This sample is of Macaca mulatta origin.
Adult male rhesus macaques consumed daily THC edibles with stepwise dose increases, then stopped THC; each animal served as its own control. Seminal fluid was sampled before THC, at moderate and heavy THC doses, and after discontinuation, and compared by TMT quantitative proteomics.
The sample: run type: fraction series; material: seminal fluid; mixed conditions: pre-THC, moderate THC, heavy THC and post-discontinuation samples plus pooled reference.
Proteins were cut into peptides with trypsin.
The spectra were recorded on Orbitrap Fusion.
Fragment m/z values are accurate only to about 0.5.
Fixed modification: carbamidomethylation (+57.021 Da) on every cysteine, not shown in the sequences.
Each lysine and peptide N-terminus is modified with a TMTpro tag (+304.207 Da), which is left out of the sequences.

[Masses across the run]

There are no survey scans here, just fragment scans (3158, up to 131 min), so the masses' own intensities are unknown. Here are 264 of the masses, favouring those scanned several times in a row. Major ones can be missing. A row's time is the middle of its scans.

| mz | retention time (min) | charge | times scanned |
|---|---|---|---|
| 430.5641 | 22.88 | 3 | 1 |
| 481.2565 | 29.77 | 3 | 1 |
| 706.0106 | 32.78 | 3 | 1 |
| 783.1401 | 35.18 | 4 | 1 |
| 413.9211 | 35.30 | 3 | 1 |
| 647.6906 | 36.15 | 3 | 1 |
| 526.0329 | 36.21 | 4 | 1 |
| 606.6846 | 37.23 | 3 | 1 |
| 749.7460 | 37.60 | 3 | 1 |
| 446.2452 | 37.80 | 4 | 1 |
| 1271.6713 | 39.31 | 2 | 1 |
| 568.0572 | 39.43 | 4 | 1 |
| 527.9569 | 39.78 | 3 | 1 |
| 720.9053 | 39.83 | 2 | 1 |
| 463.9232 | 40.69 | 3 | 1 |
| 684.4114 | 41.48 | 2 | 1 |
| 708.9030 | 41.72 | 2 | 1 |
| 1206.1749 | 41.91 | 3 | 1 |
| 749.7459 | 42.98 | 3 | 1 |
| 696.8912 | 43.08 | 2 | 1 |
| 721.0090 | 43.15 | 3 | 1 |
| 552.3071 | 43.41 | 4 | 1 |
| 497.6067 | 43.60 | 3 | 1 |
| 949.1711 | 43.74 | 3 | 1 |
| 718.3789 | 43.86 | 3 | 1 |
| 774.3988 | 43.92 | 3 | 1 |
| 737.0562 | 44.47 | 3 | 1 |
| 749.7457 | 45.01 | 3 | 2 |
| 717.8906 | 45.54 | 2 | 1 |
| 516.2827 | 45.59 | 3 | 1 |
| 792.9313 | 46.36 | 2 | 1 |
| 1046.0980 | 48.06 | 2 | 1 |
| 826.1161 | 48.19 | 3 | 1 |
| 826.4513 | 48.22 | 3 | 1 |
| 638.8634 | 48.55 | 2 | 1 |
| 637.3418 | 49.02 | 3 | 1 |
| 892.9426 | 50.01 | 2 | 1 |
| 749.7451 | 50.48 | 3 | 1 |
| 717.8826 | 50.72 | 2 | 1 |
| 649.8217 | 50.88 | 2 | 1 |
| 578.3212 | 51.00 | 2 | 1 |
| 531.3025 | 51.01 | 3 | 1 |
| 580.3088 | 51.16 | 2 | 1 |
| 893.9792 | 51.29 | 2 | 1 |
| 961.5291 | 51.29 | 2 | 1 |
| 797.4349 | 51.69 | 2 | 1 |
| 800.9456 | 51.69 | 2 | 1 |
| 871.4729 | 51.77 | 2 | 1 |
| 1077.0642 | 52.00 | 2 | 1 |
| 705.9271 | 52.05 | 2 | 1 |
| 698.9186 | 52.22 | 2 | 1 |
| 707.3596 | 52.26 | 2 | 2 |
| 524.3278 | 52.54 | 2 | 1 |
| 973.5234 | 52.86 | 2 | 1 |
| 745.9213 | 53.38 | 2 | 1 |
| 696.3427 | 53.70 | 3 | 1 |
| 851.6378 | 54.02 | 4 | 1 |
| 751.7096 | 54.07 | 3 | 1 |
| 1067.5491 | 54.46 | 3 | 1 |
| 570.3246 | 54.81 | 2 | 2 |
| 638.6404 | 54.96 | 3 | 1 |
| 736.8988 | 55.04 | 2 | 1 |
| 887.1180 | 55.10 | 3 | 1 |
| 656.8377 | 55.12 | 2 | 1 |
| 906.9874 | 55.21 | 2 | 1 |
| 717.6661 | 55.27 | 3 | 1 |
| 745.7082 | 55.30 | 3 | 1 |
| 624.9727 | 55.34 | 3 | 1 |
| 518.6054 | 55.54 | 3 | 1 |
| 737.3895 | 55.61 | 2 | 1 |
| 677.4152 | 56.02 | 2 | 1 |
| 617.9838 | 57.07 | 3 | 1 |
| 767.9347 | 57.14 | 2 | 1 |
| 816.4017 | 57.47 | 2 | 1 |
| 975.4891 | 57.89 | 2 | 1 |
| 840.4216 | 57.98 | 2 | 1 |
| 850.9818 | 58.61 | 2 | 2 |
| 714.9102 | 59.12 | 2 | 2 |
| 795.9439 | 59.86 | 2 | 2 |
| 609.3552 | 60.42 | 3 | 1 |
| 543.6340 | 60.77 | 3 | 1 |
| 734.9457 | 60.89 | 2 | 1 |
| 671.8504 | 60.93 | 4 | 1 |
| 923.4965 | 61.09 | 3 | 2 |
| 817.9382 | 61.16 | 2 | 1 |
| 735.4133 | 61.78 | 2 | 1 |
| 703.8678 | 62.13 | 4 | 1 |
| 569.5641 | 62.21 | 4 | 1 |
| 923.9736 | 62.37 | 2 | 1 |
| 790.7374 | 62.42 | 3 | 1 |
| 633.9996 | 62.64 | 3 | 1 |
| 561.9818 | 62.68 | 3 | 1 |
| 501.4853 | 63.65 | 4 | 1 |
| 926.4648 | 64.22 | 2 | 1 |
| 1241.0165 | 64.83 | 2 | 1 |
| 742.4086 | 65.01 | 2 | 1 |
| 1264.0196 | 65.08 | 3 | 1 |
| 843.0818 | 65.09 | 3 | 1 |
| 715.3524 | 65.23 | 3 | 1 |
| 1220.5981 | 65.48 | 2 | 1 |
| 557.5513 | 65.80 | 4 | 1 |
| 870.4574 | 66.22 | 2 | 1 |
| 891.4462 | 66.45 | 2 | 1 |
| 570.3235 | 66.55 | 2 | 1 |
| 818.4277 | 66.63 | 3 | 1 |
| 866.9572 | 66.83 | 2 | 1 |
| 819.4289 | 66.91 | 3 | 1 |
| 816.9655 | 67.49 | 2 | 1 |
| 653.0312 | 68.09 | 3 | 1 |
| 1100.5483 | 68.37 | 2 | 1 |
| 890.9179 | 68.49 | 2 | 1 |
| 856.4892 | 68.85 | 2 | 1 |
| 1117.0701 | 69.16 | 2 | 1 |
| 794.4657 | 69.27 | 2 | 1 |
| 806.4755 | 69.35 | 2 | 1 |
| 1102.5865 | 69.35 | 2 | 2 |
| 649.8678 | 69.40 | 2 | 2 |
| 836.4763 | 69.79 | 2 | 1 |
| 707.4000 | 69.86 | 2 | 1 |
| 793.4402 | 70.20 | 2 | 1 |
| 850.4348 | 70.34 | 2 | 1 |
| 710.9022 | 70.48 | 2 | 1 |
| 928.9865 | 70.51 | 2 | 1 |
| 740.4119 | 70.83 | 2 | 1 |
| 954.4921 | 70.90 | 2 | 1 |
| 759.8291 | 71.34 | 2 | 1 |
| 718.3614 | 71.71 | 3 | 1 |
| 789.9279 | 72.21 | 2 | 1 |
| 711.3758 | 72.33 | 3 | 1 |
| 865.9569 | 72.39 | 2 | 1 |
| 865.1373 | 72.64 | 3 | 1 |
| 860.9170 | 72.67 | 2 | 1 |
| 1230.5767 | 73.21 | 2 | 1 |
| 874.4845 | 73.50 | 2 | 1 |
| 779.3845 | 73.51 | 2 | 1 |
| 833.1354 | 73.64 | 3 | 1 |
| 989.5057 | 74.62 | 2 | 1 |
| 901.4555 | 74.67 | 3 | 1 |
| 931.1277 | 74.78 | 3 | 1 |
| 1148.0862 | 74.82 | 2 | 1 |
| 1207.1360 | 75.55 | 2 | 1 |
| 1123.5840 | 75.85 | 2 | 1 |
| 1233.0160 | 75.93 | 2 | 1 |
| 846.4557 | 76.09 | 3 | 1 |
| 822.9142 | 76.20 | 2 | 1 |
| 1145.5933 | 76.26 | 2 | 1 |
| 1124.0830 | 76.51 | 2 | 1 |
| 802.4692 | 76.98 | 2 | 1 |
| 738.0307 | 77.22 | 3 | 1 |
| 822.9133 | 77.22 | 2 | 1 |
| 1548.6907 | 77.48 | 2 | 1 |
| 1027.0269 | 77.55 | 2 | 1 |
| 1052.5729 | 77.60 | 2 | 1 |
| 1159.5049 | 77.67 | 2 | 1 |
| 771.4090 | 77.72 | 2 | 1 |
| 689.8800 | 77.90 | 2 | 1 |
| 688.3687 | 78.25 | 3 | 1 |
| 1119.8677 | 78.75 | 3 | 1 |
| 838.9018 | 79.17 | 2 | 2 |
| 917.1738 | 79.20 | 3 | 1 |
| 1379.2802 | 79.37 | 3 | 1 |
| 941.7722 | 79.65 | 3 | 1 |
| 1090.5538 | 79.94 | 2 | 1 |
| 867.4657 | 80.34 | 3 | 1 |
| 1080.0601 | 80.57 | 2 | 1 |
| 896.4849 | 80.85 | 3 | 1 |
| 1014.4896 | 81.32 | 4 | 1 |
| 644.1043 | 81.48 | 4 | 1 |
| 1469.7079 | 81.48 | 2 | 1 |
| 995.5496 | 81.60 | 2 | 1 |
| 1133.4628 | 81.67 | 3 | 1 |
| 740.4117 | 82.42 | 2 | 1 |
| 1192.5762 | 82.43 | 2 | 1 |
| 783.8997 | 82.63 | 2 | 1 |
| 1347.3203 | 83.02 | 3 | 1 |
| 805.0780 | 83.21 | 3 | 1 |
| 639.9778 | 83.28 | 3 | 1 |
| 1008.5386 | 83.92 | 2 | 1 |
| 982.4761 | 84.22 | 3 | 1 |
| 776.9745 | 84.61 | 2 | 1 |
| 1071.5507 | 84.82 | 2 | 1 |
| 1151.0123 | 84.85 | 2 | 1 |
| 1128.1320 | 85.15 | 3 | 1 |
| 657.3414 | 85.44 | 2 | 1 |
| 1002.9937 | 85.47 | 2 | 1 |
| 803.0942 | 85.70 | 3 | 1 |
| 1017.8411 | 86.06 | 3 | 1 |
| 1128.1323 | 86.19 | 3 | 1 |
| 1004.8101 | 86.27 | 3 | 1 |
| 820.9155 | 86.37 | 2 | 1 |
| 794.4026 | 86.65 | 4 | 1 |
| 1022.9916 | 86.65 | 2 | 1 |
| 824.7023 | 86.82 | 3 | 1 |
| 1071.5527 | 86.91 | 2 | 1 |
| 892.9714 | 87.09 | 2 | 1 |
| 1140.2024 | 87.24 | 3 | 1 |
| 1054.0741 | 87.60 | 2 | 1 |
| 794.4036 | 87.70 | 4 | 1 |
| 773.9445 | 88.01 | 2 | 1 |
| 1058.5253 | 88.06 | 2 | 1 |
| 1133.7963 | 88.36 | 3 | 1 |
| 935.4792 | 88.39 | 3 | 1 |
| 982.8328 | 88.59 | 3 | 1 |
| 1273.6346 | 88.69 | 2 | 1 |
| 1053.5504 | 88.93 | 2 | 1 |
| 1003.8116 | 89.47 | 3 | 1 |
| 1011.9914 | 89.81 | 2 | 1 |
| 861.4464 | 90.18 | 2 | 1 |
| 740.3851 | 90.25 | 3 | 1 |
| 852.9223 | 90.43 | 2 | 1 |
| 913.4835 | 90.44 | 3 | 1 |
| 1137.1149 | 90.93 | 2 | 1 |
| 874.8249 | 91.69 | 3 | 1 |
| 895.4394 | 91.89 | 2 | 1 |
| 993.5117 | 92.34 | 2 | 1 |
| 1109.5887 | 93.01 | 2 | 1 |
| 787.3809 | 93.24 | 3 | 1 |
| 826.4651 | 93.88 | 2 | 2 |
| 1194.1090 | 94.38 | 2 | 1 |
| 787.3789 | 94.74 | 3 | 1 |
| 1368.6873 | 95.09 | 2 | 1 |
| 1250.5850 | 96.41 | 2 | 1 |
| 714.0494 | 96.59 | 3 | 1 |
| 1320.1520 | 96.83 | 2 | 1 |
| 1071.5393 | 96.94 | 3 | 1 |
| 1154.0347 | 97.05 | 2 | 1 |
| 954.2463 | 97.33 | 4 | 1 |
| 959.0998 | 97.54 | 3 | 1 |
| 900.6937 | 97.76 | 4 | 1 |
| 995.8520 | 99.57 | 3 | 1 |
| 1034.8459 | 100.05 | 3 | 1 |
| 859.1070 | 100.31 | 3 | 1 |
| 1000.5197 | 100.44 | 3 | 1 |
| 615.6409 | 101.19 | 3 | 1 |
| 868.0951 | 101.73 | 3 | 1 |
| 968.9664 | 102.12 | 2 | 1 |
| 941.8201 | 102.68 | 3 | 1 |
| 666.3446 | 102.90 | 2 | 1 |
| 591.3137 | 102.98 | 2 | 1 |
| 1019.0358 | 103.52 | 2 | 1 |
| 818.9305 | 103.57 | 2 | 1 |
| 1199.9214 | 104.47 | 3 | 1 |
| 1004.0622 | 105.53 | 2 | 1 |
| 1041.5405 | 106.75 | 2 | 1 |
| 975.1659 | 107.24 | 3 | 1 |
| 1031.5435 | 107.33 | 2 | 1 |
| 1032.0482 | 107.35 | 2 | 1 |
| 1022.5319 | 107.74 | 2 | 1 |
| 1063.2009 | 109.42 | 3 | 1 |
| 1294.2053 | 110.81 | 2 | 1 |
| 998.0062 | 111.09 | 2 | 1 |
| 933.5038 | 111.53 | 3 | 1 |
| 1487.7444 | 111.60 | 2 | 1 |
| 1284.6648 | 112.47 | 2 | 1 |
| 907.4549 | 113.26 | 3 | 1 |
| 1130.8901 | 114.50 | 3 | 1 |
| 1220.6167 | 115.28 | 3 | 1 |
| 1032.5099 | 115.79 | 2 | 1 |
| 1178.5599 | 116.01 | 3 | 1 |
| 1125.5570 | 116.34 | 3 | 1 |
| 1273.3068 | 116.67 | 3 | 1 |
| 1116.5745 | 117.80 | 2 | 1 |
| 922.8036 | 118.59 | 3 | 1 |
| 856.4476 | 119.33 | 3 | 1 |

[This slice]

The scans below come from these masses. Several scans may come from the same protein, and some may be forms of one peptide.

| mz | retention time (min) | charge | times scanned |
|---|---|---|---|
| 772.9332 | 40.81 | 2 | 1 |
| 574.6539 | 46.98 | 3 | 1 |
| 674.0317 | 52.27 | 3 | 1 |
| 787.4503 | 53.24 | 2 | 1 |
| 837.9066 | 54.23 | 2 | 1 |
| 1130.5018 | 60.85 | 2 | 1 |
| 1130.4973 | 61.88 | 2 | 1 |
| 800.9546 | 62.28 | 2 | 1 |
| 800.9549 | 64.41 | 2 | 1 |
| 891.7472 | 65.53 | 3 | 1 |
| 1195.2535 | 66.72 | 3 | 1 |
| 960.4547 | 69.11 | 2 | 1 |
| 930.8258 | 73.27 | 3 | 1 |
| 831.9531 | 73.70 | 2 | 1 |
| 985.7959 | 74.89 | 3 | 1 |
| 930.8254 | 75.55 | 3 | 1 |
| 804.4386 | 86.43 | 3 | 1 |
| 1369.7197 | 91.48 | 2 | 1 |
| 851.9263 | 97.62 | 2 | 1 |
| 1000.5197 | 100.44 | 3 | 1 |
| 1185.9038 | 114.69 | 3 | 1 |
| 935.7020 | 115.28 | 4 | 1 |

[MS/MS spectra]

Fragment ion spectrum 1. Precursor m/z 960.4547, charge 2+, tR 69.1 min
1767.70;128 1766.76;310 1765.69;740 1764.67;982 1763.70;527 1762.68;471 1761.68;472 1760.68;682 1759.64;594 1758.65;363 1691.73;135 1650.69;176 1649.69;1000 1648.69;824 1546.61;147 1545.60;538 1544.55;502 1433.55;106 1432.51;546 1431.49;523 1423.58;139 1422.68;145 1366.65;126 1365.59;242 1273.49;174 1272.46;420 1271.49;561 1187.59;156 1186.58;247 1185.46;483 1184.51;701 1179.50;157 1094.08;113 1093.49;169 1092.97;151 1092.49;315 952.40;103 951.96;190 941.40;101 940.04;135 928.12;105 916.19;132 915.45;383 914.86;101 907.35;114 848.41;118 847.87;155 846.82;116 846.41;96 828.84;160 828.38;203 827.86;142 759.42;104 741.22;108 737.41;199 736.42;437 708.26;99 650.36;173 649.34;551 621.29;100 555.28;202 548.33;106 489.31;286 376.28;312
Ions assigned: {"555.28": "y5", "741.22": "y6 +W", "1184.51": "y10", "1271.49": "y11 +S", "1431.49": "y12 +C", "1544.55": "y13 +L", "376.28": "b1 +A", "489.31": "b2 +L", "649.34": "b3 +C", "736.42": "b4 +S", "1179.50": "b8", "1365.59": "b9 +W", "1422.68": "b10 +G", "1648.69": "b12 +PE", "941.40": "y8-17", "621.29": "a3", "952.40": "p-17(2+)", "650.36": "b3 13C", "737.41": "b4 13C", "1185.46": "y10 13C", "1272.46": "y11 13C", "1366.65": "b9 13C", "1423.58": "b10 13C", "1432.51": "y12 13C", "1545.60": "y13 13C", "1649.69": "b12 13C"}
Peptide: ALCSPEGCWGPEPR
Probability correct: 99%
Alternatives: none
Protein: Epidermal growth factor receptor (EGFR, P55245)

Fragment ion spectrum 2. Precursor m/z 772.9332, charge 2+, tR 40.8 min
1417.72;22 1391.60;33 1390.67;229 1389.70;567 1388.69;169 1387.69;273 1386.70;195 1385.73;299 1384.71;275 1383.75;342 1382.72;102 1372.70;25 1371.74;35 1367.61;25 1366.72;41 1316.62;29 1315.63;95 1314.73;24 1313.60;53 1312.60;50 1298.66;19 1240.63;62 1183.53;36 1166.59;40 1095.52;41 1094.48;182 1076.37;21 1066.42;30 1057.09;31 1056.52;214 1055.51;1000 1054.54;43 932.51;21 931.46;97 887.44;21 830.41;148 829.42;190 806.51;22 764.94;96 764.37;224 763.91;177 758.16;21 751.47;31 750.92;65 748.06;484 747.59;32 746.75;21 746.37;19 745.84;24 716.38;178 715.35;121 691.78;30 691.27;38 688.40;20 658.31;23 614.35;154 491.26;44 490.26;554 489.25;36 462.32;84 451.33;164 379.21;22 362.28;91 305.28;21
Ions assigned: {"451.33": "y1 +K", "614.35": "y2 +Y", "715.35": "y3 +T", "829.42": "y4 +N", "1055.51": "y6 +PE", "1183.53": "y7 +Q", "362.28": "b1 +G", "490.26": "b2 +Q", "716.38": "b4 +PE", "830.41": "b5 +N", "931.46": "b6 +T", "1094.48": "b7 +Y", "1166.59": "y7-17", "462.32": "a2", "688.40": "a4", "1066.42": "a7", "763.91": "p-18(2+)", "491.26": "b2 13C", "932.51": "b6 13C", "1056.52": "y6 13C", "1095.52": "b7 13C"}
Peptide: GQPENTYK
Probability correct: 99%
Alternatives: none
Protein: Ig-like domain-containing protein (F7HL06)

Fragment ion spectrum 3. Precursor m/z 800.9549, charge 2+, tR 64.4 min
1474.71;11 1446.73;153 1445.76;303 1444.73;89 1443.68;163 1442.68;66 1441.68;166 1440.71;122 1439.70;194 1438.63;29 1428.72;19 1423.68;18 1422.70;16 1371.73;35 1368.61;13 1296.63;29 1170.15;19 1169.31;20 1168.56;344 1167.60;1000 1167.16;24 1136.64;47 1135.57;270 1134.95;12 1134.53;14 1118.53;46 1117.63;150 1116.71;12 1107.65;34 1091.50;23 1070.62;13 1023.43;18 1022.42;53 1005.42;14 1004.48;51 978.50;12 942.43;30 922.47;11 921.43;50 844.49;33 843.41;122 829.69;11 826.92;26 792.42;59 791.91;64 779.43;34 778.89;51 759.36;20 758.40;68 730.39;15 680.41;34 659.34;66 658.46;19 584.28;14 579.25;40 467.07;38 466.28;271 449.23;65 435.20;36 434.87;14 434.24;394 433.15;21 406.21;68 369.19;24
Ions assigned: {"369.19": "y3 +PPR", "466.28": "y4 +P", "579.25": "y5 +L", "680.41": "y6 +T", "843.41": "y7 +Y", "942.43": "y8 +V", "1167.60": "y10 +PQ", "434.24": "b1 +E", "659.34": "b3 +PQ", "758.40": "b4 +V", "921.43": "b5 +Y", "1022.42": "b6 +T", "1135.57": "b7 +L", "449.23": "y4-17", "1004.48": "b6-18", "1117.63": "b7-18", "406.21": "a1", "1107.65": "a7", "791.91": "p-18(2+)", "759.36": "b4 13C", "844.49": "y7 13C", "922.47": "b5 13C", "1023.43": "b6 13C", "1136.64": "b7 13C", "1168.56": "y10 13C"}
Peptide: EPQVYTLPPPR
Probability correct: 99%
Alternatives: none
Protein: Ig-like domain-containing protein (F7HL06)

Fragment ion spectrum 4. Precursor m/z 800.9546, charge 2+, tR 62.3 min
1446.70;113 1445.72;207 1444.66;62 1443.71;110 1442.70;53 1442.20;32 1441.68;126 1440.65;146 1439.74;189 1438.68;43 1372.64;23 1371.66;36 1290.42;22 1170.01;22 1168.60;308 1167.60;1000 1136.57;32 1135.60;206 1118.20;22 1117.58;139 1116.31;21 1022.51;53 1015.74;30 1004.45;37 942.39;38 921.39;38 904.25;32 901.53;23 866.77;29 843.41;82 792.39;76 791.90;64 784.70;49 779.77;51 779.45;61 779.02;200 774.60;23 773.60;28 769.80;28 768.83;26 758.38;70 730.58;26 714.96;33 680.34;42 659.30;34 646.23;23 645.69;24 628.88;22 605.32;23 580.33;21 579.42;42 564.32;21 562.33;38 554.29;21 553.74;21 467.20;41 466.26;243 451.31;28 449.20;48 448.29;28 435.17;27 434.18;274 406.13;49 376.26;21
Same precursor as scan 3, but 2 min earlier. Recurring here: that scan's b5, b6, b7, y4, y5, y6, y7 and y10.
Ions assigned: {"466.26": "y4", "579.42": "y5 +L", "680.34": "y6 +T", "843.41": "y7 +Y", "1167.60": "y10 +PQV", "434.18": "b1 +E", "659.30": "b3 +PQ", "758.38": "b4 +V", "921.39": "b5 +Y", "1022.51": "b6 +T", "1135.60": "b7 +L", "448.29": "y4-18", "449.20": "y4-17", "562.33": "y5-17", "1004.45": "b6-18", "1117.58": "b7-18", "406.13": "a1", "791.90": "p-18(2+)", "435.17": "b1 13C", "467.20": "y4 13C", "580.33": "y5 13C", "1136.57": "b7 13C", "1168.60": "y10 13C"}
Peptide: EPQVYTLPPPR
Probability correct: 99%
Alternatives: none
Protein: Ig-like domain-containing protein (F7HL06)

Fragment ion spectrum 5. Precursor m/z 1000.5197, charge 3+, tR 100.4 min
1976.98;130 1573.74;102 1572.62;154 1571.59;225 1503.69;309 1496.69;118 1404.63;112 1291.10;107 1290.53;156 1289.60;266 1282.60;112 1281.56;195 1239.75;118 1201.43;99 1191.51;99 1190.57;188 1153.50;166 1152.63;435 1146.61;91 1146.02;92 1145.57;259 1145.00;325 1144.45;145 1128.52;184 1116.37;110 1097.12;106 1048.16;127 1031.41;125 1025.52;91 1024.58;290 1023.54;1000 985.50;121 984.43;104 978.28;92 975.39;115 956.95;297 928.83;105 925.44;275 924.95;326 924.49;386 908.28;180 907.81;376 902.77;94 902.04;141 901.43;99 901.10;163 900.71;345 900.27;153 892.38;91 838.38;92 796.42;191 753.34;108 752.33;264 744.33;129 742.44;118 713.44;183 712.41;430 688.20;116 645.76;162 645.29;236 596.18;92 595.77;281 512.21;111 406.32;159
Ions assigned: {"712.41": "y3 +KFN", "1023.54": "y6 +PDV", "512.21": "y6(2+)", "1152.63": "y7 +E", "1281.56": "y8 +E", "1496.69": "y10 +SQ", "1190.57": "b8", "595.77": "b8(2+)", "1289.60": "b9 +V", "645.29": "b9(2+)", "1404.63": "b10 +D", "1503.69": "b11 +V", "752.33": "b11(2+)", "796.42": "b12(2+) +S", "924.49": "b14(2+) +QE", "1976.98": "b15 +E", "1145.00": "b18(2+) +PDV", "406.32": "y4(2+) or b1", "713.44": "y3 13C", "1024.58": "y6 13C", "1153.50": "y7 13C", "1191.51": "b8 13C", "1282.60": "y8 13C", "1290.53": "b9 13C"}
Peptide: TPEVTCVVVDVSQEEPDVKFN
Probability correct: 90%
Alternatives: none
Protein: Ig-like domain-containing protein (F7HL06)

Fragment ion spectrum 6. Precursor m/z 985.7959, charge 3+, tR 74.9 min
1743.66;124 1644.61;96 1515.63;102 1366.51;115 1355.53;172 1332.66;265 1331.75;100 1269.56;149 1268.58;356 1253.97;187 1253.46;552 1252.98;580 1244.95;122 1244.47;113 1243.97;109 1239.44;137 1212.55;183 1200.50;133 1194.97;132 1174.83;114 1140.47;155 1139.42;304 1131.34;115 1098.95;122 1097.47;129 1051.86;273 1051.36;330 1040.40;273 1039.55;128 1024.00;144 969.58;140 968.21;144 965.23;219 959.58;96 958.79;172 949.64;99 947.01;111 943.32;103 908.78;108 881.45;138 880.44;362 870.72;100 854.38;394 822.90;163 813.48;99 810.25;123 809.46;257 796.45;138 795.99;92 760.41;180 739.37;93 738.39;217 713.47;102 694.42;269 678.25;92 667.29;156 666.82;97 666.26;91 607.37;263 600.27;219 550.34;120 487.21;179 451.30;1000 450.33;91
Ions assigned: {"451.30": "y1 +K", "550.34": "y2 +V", "607.37": "y3 +G", "694.42": "y4 +S", "854.38": "y5 +C", "1097.47": "y7 +NE", "1212.55": "y8 +D", "908.78": "y13(2+)", "958.79": "y14(2+) +V", "667.29": "b4", "738.39": "b5 +A", "809.46": "b6 +A", "880.44": "b7 +A", "1040.40": "b8 +C", "1139.42": "b9 +V", "1268.58": "b10 +E", "1355.53": "b11 +S", "678.25": "b11(2+)", "1515.63": "b12 +C", "1644.61": "b13 +E", "822.90": "b13(2+)", "1743.66": "b14 +V", "1051.36": "b17(2+) +DNE", "1131.34": "b18(2+) +C", "1174.83": "b19(2+) +S", "1252.98": "b21(2+) +GV", "1243.97": "b21-18(2+)", "739.37": "b5 13C", "881.45": "b7 13C", "1140.47": "b9 13C", "1269.56": "b10 13C"}
Peptide: ASGFAAACVESCEVDNECSGVK
Probability correct: 99%
Alternatives: none
Protein: Anosmin-1 (ANOS1, F7E9U7)

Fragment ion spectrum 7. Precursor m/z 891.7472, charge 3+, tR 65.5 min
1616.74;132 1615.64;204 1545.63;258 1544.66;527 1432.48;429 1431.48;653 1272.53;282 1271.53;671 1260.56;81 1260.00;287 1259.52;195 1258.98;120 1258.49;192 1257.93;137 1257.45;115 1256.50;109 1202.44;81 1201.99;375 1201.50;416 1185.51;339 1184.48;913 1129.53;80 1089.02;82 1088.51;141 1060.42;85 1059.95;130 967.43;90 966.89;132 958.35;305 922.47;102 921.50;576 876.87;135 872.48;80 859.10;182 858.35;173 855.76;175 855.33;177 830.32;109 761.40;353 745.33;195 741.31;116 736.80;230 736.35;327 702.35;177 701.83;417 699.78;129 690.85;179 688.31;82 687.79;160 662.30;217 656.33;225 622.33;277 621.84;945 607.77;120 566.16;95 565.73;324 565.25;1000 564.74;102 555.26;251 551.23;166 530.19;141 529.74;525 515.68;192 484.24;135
Compared with scan 1, this peptide measures about 753.32 Da heavier. The peaks in common include scan 1's y5, y6, y10, y11, y12 and y13. Shifted by that mass: that scan's b1 to 1129.53 (b8 here).
Ions assigned: {"555.26": "y5", "741.31": "y6 +W", "958.35": "y8 +GC", "1184.48": "y10 +PE", "1271.53": "y11 +S", "1431.48": "y12 +C", "1544.66": "y13 +L", "1615.64": "y14 +A", "876.87": "y15(2+) +H", "662.30": "b4", "761.40": "b5 +V", "921.50": "b6 +C", "529.74": "b7(2+) +H", "1129.53": "b8 +A", "565.25": "b8(2+)", "621.84": "b9(2+) +L", "701.83": "b10(2+) +C", "745.33": "b11(2+) +S", "858.35": "b13(2+) +PE", "966.89": "b15(2+) +GC", "1059.95": "b16(2+) +W", "1088.51": "b17(2+) +G", "1201.50": "b19(2+) +PE", "736.35": "b11-18(2+)", "922.47": "b6 13C", "1185.51": "y10 13C", "1272.53": "y11 13C", "1432.48": "y12 13C", "1545.63": "y13 13C", "1616.74": "y14 13C"}
Peptide: ATGQVCHALCSPEGCWGPEPR
Probability correct: 99%
Alternatives: none
Protein: Epidermal growth factor receptor (EGFR, P55245)

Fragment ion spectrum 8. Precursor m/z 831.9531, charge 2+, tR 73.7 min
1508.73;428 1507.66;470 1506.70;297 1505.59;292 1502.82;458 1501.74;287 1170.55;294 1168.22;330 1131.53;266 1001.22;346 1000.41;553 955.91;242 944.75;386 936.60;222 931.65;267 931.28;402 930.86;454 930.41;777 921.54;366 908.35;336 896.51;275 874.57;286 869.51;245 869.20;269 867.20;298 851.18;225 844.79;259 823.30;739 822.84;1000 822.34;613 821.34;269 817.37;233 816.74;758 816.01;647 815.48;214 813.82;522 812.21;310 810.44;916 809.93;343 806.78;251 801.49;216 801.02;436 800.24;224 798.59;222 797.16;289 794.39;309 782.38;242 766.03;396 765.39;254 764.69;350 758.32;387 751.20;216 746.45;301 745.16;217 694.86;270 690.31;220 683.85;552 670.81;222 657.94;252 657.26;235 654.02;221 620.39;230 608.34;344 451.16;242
Ions assigned: no ion series assigned
Peptide: no peptide assigned

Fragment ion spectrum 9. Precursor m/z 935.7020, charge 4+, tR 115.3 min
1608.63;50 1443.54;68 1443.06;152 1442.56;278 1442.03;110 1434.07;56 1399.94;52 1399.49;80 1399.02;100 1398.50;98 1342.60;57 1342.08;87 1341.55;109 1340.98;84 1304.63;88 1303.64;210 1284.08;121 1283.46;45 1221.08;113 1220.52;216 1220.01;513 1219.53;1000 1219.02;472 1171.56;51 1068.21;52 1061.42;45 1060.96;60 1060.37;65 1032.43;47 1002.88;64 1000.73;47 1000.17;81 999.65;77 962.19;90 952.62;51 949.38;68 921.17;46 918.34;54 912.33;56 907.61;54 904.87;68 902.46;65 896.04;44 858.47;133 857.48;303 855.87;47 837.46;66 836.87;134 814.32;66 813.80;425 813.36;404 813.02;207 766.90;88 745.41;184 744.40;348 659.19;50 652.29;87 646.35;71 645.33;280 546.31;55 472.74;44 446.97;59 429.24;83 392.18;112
Ions assigned: {"1032.43": "y8", "1002.88": "y16(2+)", "1060.37": "y17(2+) +D", "1219.53": "y20(2+) +PGY", "813.36": "y20(3+)", "1284.08": "y21(2+) +E", "1341.55": "y22(2+) +D", "1399.02": "y23(2+) +D", "1442.56": "y24(2+) +S", "392.18": "b1 +S", "546.31": "b3 +PG", "645.33": "b4 +V", "744.40": "b5 +V", "857.48": "b6 +I", "429.24": "b6(2+)", "1303.64": "b10", "652.29": "b10(2+)", "646.35": "b4 13C", "745.41": "b5 13C", "858.47": "b6 13C", "1304.63": "b10 13C"}
Peptide: SPGVVISDDEPGYDLDLFCIPNHYAEDLER
Probability correct: 90%
Alternatives: none
Protein: Hypoxanthine phosphoribosyltransferase (HPRT1, H9EQK3)

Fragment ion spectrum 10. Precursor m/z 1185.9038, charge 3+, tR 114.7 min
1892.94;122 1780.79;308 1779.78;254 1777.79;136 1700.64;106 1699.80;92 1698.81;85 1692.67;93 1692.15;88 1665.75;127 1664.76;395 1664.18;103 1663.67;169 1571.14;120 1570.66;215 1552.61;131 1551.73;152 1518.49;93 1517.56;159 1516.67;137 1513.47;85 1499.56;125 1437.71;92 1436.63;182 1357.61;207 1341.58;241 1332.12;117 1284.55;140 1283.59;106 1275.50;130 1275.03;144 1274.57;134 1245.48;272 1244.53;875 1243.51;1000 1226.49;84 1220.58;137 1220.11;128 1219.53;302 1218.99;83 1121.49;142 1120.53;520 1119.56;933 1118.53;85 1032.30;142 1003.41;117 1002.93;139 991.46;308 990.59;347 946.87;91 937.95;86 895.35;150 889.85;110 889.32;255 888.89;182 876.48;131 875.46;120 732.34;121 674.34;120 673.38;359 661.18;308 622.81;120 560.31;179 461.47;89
Relative to scan 9, this peptide measures about 184.09 Da lighter. Shared peaks include scan 9's y8, y16(2+), y20(2+), y21(2+) and y22(2+). Shifted by that mass: scan 9's b5 to 560.31 (b3 here), b6 to 673.38 (b4 here), b10 to 1119.56 (b8 here).
Ions assigned: {"661.18": "y5", "732.34": "y6 +A", "895.35": "y7 +Y", "1032.30": "y8 +H", "1243.51": "y10 +PN", "1516.67": "y12 +CI", "1663.67": "y13 +F", "889.32": "y14(2+) +L", "1002.93": "y16(2+) +LD", "1219.53": "y20(2+)", "1283.59": "y21(2+) +E", "1341.58": "y22(2+) +D", "560.31": "b3 +GVV", "673.38": "b4 +I", "875.46": "b6 +SD", "990.59": "b7 +D", "1119.56": "b8 +E", "1436.63": "b11 +PGY", "1551.73": "b12 +D", "1664.76": "b13 +L", "1779.78": "b14 +D", "1892.94": "b15 +L", "1570.66": "b25(2+)", "1226.49": "y10-17", "1499.56": "y12-17", "1274.57": "y21-18(2+)", "1332.12": "y22-18(2+)", "946.87": "b15(2+) or y15(2+)", "674.34": "b4 13C", "1120.53": "b8 13C", "1244.53": "y10 13C", "1437.71": "b11 13C", "1517.56": "y12 13C", "1552.61": "b12 13C", "1665.75": "b13 13C", "1780.79": "b14 13C"}
Peptide: GVVISDDEPGYDLDLFCIPNHYAEDLER
Probability correct: 99%
Alternatives: none
Protein: Hypoxanthine phosphoribosyltransferase (HPRT1, H9EQK3)

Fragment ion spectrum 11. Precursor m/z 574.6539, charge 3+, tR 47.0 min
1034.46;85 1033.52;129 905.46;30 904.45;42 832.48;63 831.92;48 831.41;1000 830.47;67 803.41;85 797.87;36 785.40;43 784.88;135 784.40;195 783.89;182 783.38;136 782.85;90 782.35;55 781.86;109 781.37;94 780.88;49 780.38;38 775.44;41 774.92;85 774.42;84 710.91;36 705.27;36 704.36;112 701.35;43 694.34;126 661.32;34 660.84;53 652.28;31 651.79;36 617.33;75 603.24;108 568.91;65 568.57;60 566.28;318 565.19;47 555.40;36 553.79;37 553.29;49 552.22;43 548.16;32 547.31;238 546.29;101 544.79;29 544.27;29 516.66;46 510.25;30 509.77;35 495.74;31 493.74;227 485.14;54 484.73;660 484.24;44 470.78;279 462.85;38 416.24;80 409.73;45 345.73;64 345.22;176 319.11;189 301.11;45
Ions assigned: {"546.29": "y5", "704.36": "y7 +SA", "904.45": "y9 +SL", "1033.52": "y10 +E", "345.22": "b3(2+) +RLD", "509.77": "b6(2+) +ESL", "553.29": "b7(2+) +S", "660.84": "b10(2+) +AGS", "774.42": "b12(2+) +VQ", "705.27": "y7 13C", "1034.46": "y10 13C"}
Peptide: RLDESLSAGSVQR
Probability correct: 99%
Alternatives: none
Protein: Anosmin-1 (ANOS1, F7E9U7)

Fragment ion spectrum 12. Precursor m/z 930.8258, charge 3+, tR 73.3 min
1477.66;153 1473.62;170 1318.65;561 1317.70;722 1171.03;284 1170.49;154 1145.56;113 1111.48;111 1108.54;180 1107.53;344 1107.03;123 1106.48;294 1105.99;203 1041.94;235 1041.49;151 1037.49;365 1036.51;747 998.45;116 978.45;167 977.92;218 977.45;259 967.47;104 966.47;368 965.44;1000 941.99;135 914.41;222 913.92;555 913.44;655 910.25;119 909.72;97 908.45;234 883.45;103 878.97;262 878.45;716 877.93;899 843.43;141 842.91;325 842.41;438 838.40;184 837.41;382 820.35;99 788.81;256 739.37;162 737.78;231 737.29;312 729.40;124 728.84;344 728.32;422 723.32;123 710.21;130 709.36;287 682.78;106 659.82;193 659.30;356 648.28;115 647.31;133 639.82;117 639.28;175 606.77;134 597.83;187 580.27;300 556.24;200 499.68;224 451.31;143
Ions assigned: {"451.31": "y1 +K", "580.27": "y2 +E", "709.36": "y3 +Q(deam)", "837.41": "y4 +Q", "908.45": "y5 +A", "965.44": "y6 +G", "1036.51": "y7 +A", "1107.53": "y8 +A", "1317.70": "y10 +PL", "659.30": "y10(2+)", "1477.66": "y11 +C", "739.37": "y11(2+)", "647.31": "b4", "883.45": "b6 +HV", "998.45": "b7 +D", "499.68": "b7(2+)", "1111.48": "b8 +L", "556.24": "b8(2+)", "606.77": "b9(2+) +T", "1473.62": "b11 +TC", "737.29": "b11(2+)", "842.41": "b13(2+) +PL", "877.93": "b14(2+) +A", "913.44": "b15(2+) +A", "941.99": "b16(2+) +G", "977.45": "b17(2+) +A", "1041.49": "b18(2+) +Q", "1106.48": "b19(2+) +Q(deam)", "1171.03": "b20(2+) +E", "820.35": "y4-17", "728.32": "b11-18(2+)", "710.21": "y3 13C", "838.40": "y4 13C", "966.47": "y6 13C", "1037.49": "y7 13C", "1108.54": "y8 13C", "1318.65": "y10 13C"}
Peptide: VAGDHVDLTTCPLAAGAQQ(deam)EK
Probability correct: 95%
Alternatives: none
Protein: Cystatin E/M (CST6, A0A5F8AIP9)

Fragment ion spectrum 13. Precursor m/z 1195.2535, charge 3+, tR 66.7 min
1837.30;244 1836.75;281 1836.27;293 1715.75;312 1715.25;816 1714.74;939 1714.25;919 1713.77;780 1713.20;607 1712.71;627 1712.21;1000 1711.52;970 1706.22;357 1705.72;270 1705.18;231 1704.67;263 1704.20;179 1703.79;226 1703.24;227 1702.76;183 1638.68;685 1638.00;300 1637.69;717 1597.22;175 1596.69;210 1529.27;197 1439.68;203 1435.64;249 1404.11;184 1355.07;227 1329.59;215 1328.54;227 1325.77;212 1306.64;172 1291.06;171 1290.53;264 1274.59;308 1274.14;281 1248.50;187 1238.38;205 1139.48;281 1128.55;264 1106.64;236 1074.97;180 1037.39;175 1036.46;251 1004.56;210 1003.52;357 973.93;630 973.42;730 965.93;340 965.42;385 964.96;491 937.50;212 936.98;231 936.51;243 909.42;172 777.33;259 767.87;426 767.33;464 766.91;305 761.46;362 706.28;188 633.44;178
Ions assigned: no ion series assigned
Peptide: no reliable match

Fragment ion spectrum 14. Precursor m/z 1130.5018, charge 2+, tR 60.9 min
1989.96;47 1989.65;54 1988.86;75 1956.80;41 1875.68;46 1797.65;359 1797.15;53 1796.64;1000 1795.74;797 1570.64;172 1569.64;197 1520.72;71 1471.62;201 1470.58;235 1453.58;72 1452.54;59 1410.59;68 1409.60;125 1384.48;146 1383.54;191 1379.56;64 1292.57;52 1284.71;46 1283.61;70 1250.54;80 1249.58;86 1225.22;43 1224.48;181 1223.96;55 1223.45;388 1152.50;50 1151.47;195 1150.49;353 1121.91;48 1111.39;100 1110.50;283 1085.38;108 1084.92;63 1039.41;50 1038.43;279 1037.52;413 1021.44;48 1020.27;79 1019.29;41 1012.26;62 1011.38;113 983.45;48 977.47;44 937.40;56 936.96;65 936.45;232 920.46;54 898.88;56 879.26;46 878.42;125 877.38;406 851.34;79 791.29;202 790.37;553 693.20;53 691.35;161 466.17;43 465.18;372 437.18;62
Ions assigned: {"693.20": "y6", "790.37": "y7 +P", "877.38": "y8 +S", "1037.52": "y9 +C", "1150.49": "y10 +I", "1249.58": "y11 +V", "1409.60": "y12 +C", "1569.64": "y13 +C", "1795.74": "y15 +PE", "898.88": "y15(2+)", "465.18": "b1 +C", "691.35": "b3 +PE", "851.34": "b4 +C", "1011.38": "b5 +C", "1110.50": "b6 +V", "1223.45": "b7 +I", "1383.54": "b8 +C", "1470.58": "b9 +S", "1988.86": "b14", "1452.54": "b9-18", "1453.58": "b9-17", "437.18": "a1", "983.45": "a5", "466.17": "b1 13C", "791.29": "y7 13C", "878.42": "y8 13C", "1012.26": "b5 13C", "1038.43": "y9 13C", "1111.39": "b6 13C", "1151.47": "y10 13C", "1250.54": "y11 13C", "1384.48": "b8 13C", "1410.59": "y12 13C", "1471.62": "b9 13C", "1570.64": "y13 13C", "1796.64": "y15 13C"}
Peptide: CPECCVICSPGSYNPR
Probability correct: 99%
Alternatives: none
Protein: Zona pellucida binding protein (ZPBP, A0A5F7Z7R6)

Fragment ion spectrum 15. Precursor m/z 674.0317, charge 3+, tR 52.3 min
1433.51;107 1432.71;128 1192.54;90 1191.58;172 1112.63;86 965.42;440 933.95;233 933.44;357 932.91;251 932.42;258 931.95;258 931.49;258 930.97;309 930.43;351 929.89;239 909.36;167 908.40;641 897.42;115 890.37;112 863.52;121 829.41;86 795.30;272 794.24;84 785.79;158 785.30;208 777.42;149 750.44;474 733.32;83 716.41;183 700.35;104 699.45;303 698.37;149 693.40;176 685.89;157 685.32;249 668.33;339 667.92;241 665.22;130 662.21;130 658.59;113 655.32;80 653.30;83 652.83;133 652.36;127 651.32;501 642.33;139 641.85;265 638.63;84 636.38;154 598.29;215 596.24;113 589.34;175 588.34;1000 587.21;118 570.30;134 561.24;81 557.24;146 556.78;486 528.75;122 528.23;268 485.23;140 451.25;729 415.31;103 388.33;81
Ions assigned: {"451.25": "y1 +K", "588.34": "y2 +H", "716.41": "y3 +Q", "829.41": "y4 +L", "415.31": "y4(2+)", "528.23": "y6(2+) +PE", "1112.63": "y7 +G", "556.78": "y7(2+)", "685.32": "y10(2+) +GSI", "651.32": "b3 +ACD", "795.30": "b5 +GS", "908.40": "b6 +I", "965.42": "b7 +G", "1191.58": "b9 +PE", "596.24": "b9(2+)", "652.83": "b10(2+) +L", "1432.71": "b11 +Q", "785.30": "b12(2+) +H", "570.30": "y2-18", "698.37": "y3-18", "890.37": "b6-18", "587.21": "b9-18(2+)", "668.33": "p-18(3+)", "589.34": "y2 13C", "652.36": "b3 13C", "909.36": "b6 13C", "1192.54": "b9 13C"}
Peptide: ACDGSIGPELQHK
Probability correct: 99%
Alternatives: none
Protein: Arylsulfatase G (ARSG, A0A5F8AP22)

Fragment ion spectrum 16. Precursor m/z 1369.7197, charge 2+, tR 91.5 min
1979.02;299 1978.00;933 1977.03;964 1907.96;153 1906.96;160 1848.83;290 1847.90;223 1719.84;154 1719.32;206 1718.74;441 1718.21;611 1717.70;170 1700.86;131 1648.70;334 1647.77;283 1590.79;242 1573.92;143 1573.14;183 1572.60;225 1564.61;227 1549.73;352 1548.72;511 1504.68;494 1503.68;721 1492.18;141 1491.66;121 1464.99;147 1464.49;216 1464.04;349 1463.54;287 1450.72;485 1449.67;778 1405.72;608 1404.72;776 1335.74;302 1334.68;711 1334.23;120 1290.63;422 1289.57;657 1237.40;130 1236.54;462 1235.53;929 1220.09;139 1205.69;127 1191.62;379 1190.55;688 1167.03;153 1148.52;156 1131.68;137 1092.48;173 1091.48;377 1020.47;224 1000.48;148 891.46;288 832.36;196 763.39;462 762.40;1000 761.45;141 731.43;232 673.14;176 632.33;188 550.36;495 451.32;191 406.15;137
Compared with scan 5, the neutral mass is about 261.11 Da lighter. The peaks in common include scan 5's b8, b9, b10, b11 and b15. Moved by the same mass: scan 5's y3 to 451.32 (y1 here), y6 to 762.40 (y4 here), y7 to 891.46 (y5 here), y8 to 1020.47 (y6 here), y10 to 1235.53 (y8 here).
Ions assigned: {"451.32": "y1 +K", "550.36": "y2 +V", "762.40": "y4 +PD", "891.46": "y5 +E", "1020.47": "y6 +E", "1148.52": "y7 +Q", "1235.53": "y8 +S", "1334.68": "y9 +V", "1449.67": "y10 +D", "1548.72": "y11 +V", "1647.77": "y12 +V", "1906.96": "y14 +CV", "1167.03": "y18(2+)", "406.15": "b1 +T", "632.33": "b3 +PE", "731.43": "b4 +V", "832.36": "b5 +T", "1091.48": "b7 +CV", "1190.55": "b8 +V", "1289.57": "b9 +V", "1404.72": "b10 +D", "1503.68": "b11 +V", "1590.79": "b12 +S", "1718.74": "b13 +Q", "1847.90": "b14 +E", "1977.03": "b15 +E", "1700.86": "b13-18", "763.39": "y4 13C", "1092.48": "b7 13C", "1191.62": "b8 13C", "1236.54": "y8 13C", "1290.63": "b9 13C", "1335.74": "y9 13C", "1405.72": "b10 13C", "1450.72": "y10 13C", "1504.68": "b11 13C", "1549.73": "y11 13C", "1648.70": "y12 13C", "1848.83": "b14 13C", "1907.96": "y14 13C", "1978.00": "b15 13C"}
Peptide: TPEVTCVVVDVSQEEPDVK
Probability correct: 99%
Alternatives: none
Protein: Ig-like domain-containing protein (F7HL06)

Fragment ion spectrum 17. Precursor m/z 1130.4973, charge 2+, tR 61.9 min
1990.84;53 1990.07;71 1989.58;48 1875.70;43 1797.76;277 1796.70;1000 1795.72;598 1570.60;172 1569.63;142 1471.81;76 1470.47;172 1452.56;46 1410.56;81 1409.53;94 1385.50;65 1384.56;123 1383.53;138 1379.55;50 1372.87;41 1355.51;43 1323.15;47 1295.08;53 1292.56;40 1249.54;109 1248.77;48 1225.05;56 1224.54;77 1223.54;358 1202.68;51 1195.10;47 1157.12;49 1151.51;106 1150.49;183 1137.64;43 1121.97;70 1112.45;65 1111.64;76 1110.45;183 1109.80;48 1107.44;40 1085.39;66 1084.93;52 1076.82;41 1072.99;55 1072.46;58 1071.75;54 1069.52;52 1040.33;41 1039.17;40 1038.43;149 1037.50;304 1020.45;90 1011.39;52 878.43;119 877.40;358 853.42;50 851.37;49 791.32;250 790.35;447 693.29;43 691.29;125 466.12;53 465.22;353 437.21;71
Same precursor as scan 14. Recurring here: scan 14's y7, y8, y9, y10, y11, y12, y13 and y15.
Ions assigned: {"693.29": "y6", "790.35": "y7 +P", "877.40": "y8 +S", "1037.50": "y9 +C", "1150.49": "y10 +I", "1249.54": "y11 +V", "1409.53": "y12 +C", "1569.63": "y13 +C", "1795.72": "y15 +PE", "465.22": "b1 +C", "691.29": "b3 +PE", "851.37": "b4 +C", "1011.39": "b5 +C", "1110.45": "b6 +V", "1223.54": "b7 +I", "1383.53": "b8 +C", "1470.47": "b9 +S", "1020.45": "y9-17", "1452.56": "b9-18", "437.21": "a1", "1355.51": "a8", "466.12": "b1 13C", "791.32": "y7 13C", "878.43": "y8 13C", "1038.43": "y9 13C", "1111.64": "b6 13C", "1151.51": "y10 13C", "1224.54": "b7 13C", "1384.56": "b8 13C", "1410.56": "y12 13C", "1570.60": "y13 13C"}
Peptide: CPECCVICSPGSYNPR
Probability correct: 99%
Alternatives: none
Protein: Zona pellucida binding protein (ZPBP, A0A5F7Z7R6)

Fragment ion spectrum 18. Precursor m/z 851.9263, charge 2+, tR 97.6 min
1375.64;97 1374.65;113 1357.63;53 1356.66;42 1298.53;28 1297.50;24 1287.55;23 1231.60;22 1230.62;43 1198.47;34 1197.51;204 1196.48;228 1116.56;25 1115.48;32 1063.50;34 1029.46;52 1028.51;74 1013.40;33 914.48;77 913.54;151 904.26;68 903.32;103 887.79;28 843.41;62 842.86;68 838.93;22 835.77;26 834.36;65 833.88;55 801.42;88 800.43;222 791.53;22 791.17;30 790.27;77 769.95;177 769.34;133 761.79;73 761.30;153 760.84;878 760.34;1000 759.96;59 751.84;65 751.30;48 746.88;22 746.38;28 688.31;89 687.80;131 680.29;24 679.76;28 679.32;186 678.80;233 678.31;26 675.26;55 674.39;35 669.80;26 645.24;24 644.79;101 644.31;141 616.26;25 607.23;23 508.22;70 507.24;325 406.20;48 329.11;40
Ions assigned: {"329.11": "y2 +YF", "675.26": "y6", "790.27": "y7 +D", "903.32": "y8 +L", "1196.48": "y11 +PPV", "1297.50": "y12 +T", "406.20": "b1 +T", "507.24": "b2 +T", "800.43": "b5 +PPV", "913.54": "b6 +L", "1028.51": "b7 +D", "1115.48": "b8 +S", "1230.62": "b9 +D", "1287.55": "b10 +G", "1374.65": "b11 +S", "1356.66": "b11-18", "842.86": "p-18(2+)", "508.22": "b2 13C", "791.17": "y7 13C", "801.42": "b5 13C", "904.26": "y8 13C", "914.48": "b6 13C", "1029.46": "b7 13C", "1116.56": "b8 13C", "1197.51": "y11 13C", "1231.60": "b9 13C", "1375.64": "b11 13C"}
Peptide: TTPPVLDSDGSYF
Probability correct: 99%
Alternatives: none
Protein: Ig-like domain-containing protein (F7HL06)

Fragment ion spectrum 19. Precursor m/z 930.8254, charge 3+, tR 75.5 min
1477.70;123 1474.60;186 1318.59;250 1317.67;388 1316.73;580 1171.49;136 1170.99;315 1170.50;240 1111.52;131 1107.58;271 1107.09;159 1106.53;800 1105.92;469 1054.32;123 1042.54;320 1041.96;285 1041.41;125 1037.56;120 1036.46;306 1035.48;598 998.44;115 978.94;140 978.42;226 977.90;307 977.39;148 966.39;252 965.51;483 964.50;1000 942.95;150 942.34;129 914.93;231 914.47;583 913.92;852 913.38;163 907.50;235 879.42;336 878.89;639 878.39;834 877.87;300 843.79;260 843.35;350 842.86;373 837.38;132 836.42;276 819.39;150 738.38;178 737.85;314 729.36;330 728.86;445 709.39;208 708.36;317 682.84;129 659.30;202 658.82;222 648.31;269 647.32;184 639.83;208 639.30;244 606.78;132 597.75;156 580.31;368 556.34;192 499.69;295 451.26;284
Ions assigned: no ion series assigned
Peptide: none found

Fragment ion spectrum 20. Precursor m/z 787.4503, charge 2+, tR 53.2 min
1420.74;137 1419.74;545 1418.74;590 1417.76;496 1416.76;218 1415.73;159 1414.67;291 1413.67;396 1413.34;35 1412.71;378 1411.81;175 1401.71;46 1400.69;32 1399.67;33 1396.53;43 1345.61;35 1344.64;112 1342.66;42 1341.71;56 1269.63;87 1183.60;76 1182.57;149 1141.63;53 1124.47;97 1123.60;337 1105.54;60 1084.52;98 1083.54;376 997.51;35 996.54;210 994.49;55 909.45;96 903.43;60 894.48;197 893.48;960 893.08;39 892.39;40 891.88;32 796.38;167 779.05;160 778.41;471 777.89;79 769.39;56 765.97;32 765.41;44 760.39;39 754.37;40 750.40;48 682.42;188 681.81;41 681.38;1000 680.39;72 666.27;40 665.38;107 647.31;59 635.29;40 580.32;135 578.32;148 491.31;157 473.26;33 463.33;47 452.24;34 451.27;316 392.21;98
Ions assigned: {"451.27": "y1 +K", "580.32": "y2 +E", "681.38": "y3 +T", "796.38": "y4 +D", "909.45": "y5 +L", "996.54": "y6 +S", "1083.54": "y7 +S", "1182.57": "y8 +V", "392.21": "b1 +S", "491.31": "b2 +V", "578.32": "b3 +S", "665.38": "b4 +S", "893.48": "b6 +LD", "994.49": "b7 +T", "1123.60": "b8 +E", "892.39": "y5-17", "473.26": "b2-18", "647.31": "b4-18", "760.39": "b5-18", "1105.54": "b8-18", "463.33": "a2", "750.40": "a5", "452.24": "y1 13C", "666.27": "b4 13C", "894.48": "b6 13C", "997.51": "y6 13C", "1084.52": "y7 13C", "1124.47": "b8 13C", "1183.60": "y8 13C"}
Peptide: SVSSLDTEK
Probability correct: 99%
Alternatives: none
Protein: Zona pellucida binding protein (ZPBP, A0A5F7Z7R6)

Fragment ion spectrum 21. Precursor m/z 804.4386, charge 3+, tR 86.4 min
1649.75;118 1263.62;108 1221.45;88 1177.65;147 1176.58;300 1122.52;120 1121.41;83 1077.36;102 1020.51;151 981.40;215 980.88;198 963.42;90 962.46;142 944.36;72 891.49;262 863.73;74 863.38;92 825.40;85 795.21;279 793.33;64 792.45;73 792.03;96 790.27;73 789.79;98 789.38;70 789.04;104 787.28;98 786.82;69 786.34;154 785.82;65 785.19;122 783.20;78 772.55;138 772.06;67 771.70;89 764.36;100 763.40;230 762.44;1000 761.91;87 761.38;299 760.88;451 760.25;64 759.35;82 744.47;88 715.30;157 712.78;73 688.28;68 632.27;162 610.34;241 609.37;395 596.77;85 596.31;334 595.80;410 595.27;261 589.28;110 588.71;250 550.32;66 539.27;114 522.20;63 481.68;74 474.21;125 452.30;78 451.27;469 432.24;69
Compared with scan 16, the neutral mass is about 327.13 Da lighter. Recurring here: that scan's y1, y2, y4, y5 and y6. Moved by the same mass: scan 16's b8 to 863.38 (b5 here), b9 to 962.46 (b6 here), b11 to 1176.58 (b8 here), b12 to 1263.62 (b9 here), b15 to 1649.75 (b12 here).
Ions assigned: {"451.27": "y1 +K", "550.32": "y2 +V", "762.44": "y4 +PD", "891.49": "y5 +E", "1020.51": "y6 +E", "863.38": "b5", "432.24": "b5(2+)", "962.46": "b6 +V", "539.27": "b7(2+) +D", "1176.58": "b8 +V", "588.71": "b8(2+)", "1263.62": "b9 +S", "632.27": "b9(2+)", "760.88": "b11(2+) +QE", "1649.75": "b12 +E", "825.40": "b12(2+)", "981.40": "b15(2+) +PDV", "744.47": "y4-18", "609.37": "y8-18(2+)", "452.30": "y1 13C", "763.40": "y4 13C", "963.42": "b6 13C", "1177.65": "b8 13C"}
Peptide: VTCVVVDVSQEEPDVK
Probability correct: 99%
Alternatives: none
Protein: Ig-like domain-containing protein (F7HL06)

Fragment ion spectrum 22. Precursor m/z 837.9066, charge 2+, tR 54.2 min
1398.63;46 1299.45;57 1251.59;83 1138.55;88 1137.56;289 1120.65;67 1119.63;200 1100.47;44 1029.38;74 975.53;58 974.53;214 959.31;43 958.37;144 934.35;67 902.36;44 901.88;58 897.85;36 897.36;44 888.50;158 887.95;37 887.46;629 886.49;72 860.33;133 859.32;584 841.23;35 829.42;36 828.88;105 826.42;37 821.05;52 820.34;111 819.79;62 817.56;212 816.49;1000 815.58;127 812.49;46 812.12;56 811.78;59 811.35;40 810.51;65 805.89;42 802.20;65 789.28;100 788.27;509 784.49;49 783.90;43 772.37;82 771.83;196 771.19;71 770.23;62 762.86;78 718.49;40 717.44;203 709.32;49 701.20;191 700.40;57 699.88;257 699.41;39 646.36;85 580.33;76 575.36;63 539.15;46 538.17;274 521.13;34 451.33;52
Ions assigned: {"538.17": "y5", "701.20": "y6 +Y", "788.27": "y7 +S", "859.32": "y8 +A", "958.37": "y9 +V", "1029.38": "y10 +A", "1100.47": "y11 +A", "1299.45": "y13 +AQ", "575.36": "b3 +AAQ", "646.36": "b4 +A", "717.44": "b5 +A", "816.49": "b6 +V", "887.46": "b7 +A", "974.53": "b8 +S", "1137.56": "b9 +Y", "1251.59": "b10 +N", "1398.63": "b11 +M(ox)", "521.13": "y5-17", "770.23": "y7-18", "771.19": "y7-17", "841.23": "y8-18", "699.41": "b5-18", "700.40": "b5-17", "1119.63": "b9-18", "828.88": "p-18(2+)", "539.15": "y5 13C", "718.49": "b5 13C", "789.28": "y7 13C", "817.56": "b6 13C", "860.33": "y8 13C", "959.31": "y9 13C", "975.53": "b8 13C", "1138.55": "b9 13C"}
Peptide: AAQAAVASYNM(ox)GSN
Probability correct: 99%
Alternatives: none
Protein: Cystatin E/M (CST6, A0A5F8AIP9)

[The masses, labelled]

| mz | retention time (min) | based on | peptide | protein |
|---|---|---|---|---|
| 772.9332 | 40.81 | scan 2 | GQPENTYK | Ig-like domain-containing protein (F7HL06) |
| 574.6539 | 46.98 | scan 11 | RLDESLSAGSVQR | ANOS1 |
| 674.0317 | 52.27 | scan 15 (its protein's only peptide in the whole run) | ACDGSIGPELQHK | ARSG (rests on one peptide) |
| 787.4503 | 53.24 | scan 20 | SVSSLDTEK | ZPBP |
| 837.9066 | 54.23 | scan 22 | AAQAAVASYNM(ox)GSN | CST6 |
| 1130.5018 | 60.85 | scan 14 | CPECCVICSPGSYNPR | ZPBP |
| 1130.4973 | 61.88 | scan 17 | CPECCVICSPGSYNPR | ZPBP |
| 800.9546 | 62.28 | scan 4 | EPQVYTLPPPR | Ig-like domain-containing protein (F7HL06) |
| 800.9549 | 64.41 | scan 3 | EPQVYTLPPPR | Ig-like domain-containing protein (F7HL06) |
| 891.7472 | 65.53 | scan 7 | ATGQVCHALCSPEGCWGPEPR | EGFR |
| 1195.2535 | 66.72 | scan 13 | unknown | - |
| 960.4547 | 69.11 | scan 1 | ALCSPEGCWGPEPR | EGFR |
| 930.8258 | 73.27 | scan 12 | VAGDHVDLTTCPLAAGAQQ(deam)EK | CST6 |
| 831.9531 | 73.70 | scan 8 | unknown | - |
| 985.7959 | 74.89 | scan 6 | ASGFAAACVESCEVDNECSGVK | ANOS1 |
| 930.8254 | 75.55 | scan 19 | unknown | - |
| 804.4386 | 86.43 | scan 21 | VTCVVVDVSQEEPDVK | Ig-like domain-containing protein (F7HL06) |
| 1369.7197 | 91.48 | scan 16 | TPEVTCVVVDVSQEEPDVK | Ig-like domain-containing protein (F7HL06) |
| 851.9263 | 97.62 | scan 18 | TTPPVLDSDGSYF | Ig-like domain-containing protein (F7HL06) |
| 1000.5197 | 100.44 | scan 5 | TPEVTCVVVDVSQEEPDVKFN | Ig-like domain-containing protein (F7HL06) |
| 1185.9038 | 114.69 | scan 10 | GVVISDDEPGYDLDLFCIPNHYAEDLER | HPRT1 |
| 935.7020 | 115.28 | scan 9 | SPGVVISDDEPGYDLDLFCIPNHYAEDLER | HPRT1 |

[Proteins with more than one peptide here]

- Scans 1 and 7: 2 peptides of Epidermal growth factor receptor (EGFR, P55245). These scans cover residues 501-521 of its 1210 residues.
- Scans 2, 3, 4, 5, 16, 18 and 21: 6 peptides of Ig-like domain-containing protein (F7HL06). These scans cover residues 173-193, 262-272 and 302-322 of its 438 residues.
- Scans 6 and 11: 2 peptides of Anosmin-1 (ANOS1, F7E9U7). These scans cover residues 34-46 and 140-161 of its 679 residues.
- Scans 9 and 10: 2 peptides of Hypoxanthine phosphoribosyltransferase (HPRT1, H9EQK3). These scans cover residues 5-34 of its 218 residues.
- Scans 12 and 22: 2 peptides of Cystatin E/M (CST6, A0A5F8AIP9). These scans cover residues 59-72 and 111-131 of its 157 residues.
- Scans 14, 17 and 20: 2 peptides of Zona pellucida binding protein (ZPBP, A0A5F7Z7R6). These scans cover residues 235-243 and 335-350 of its 370 residues.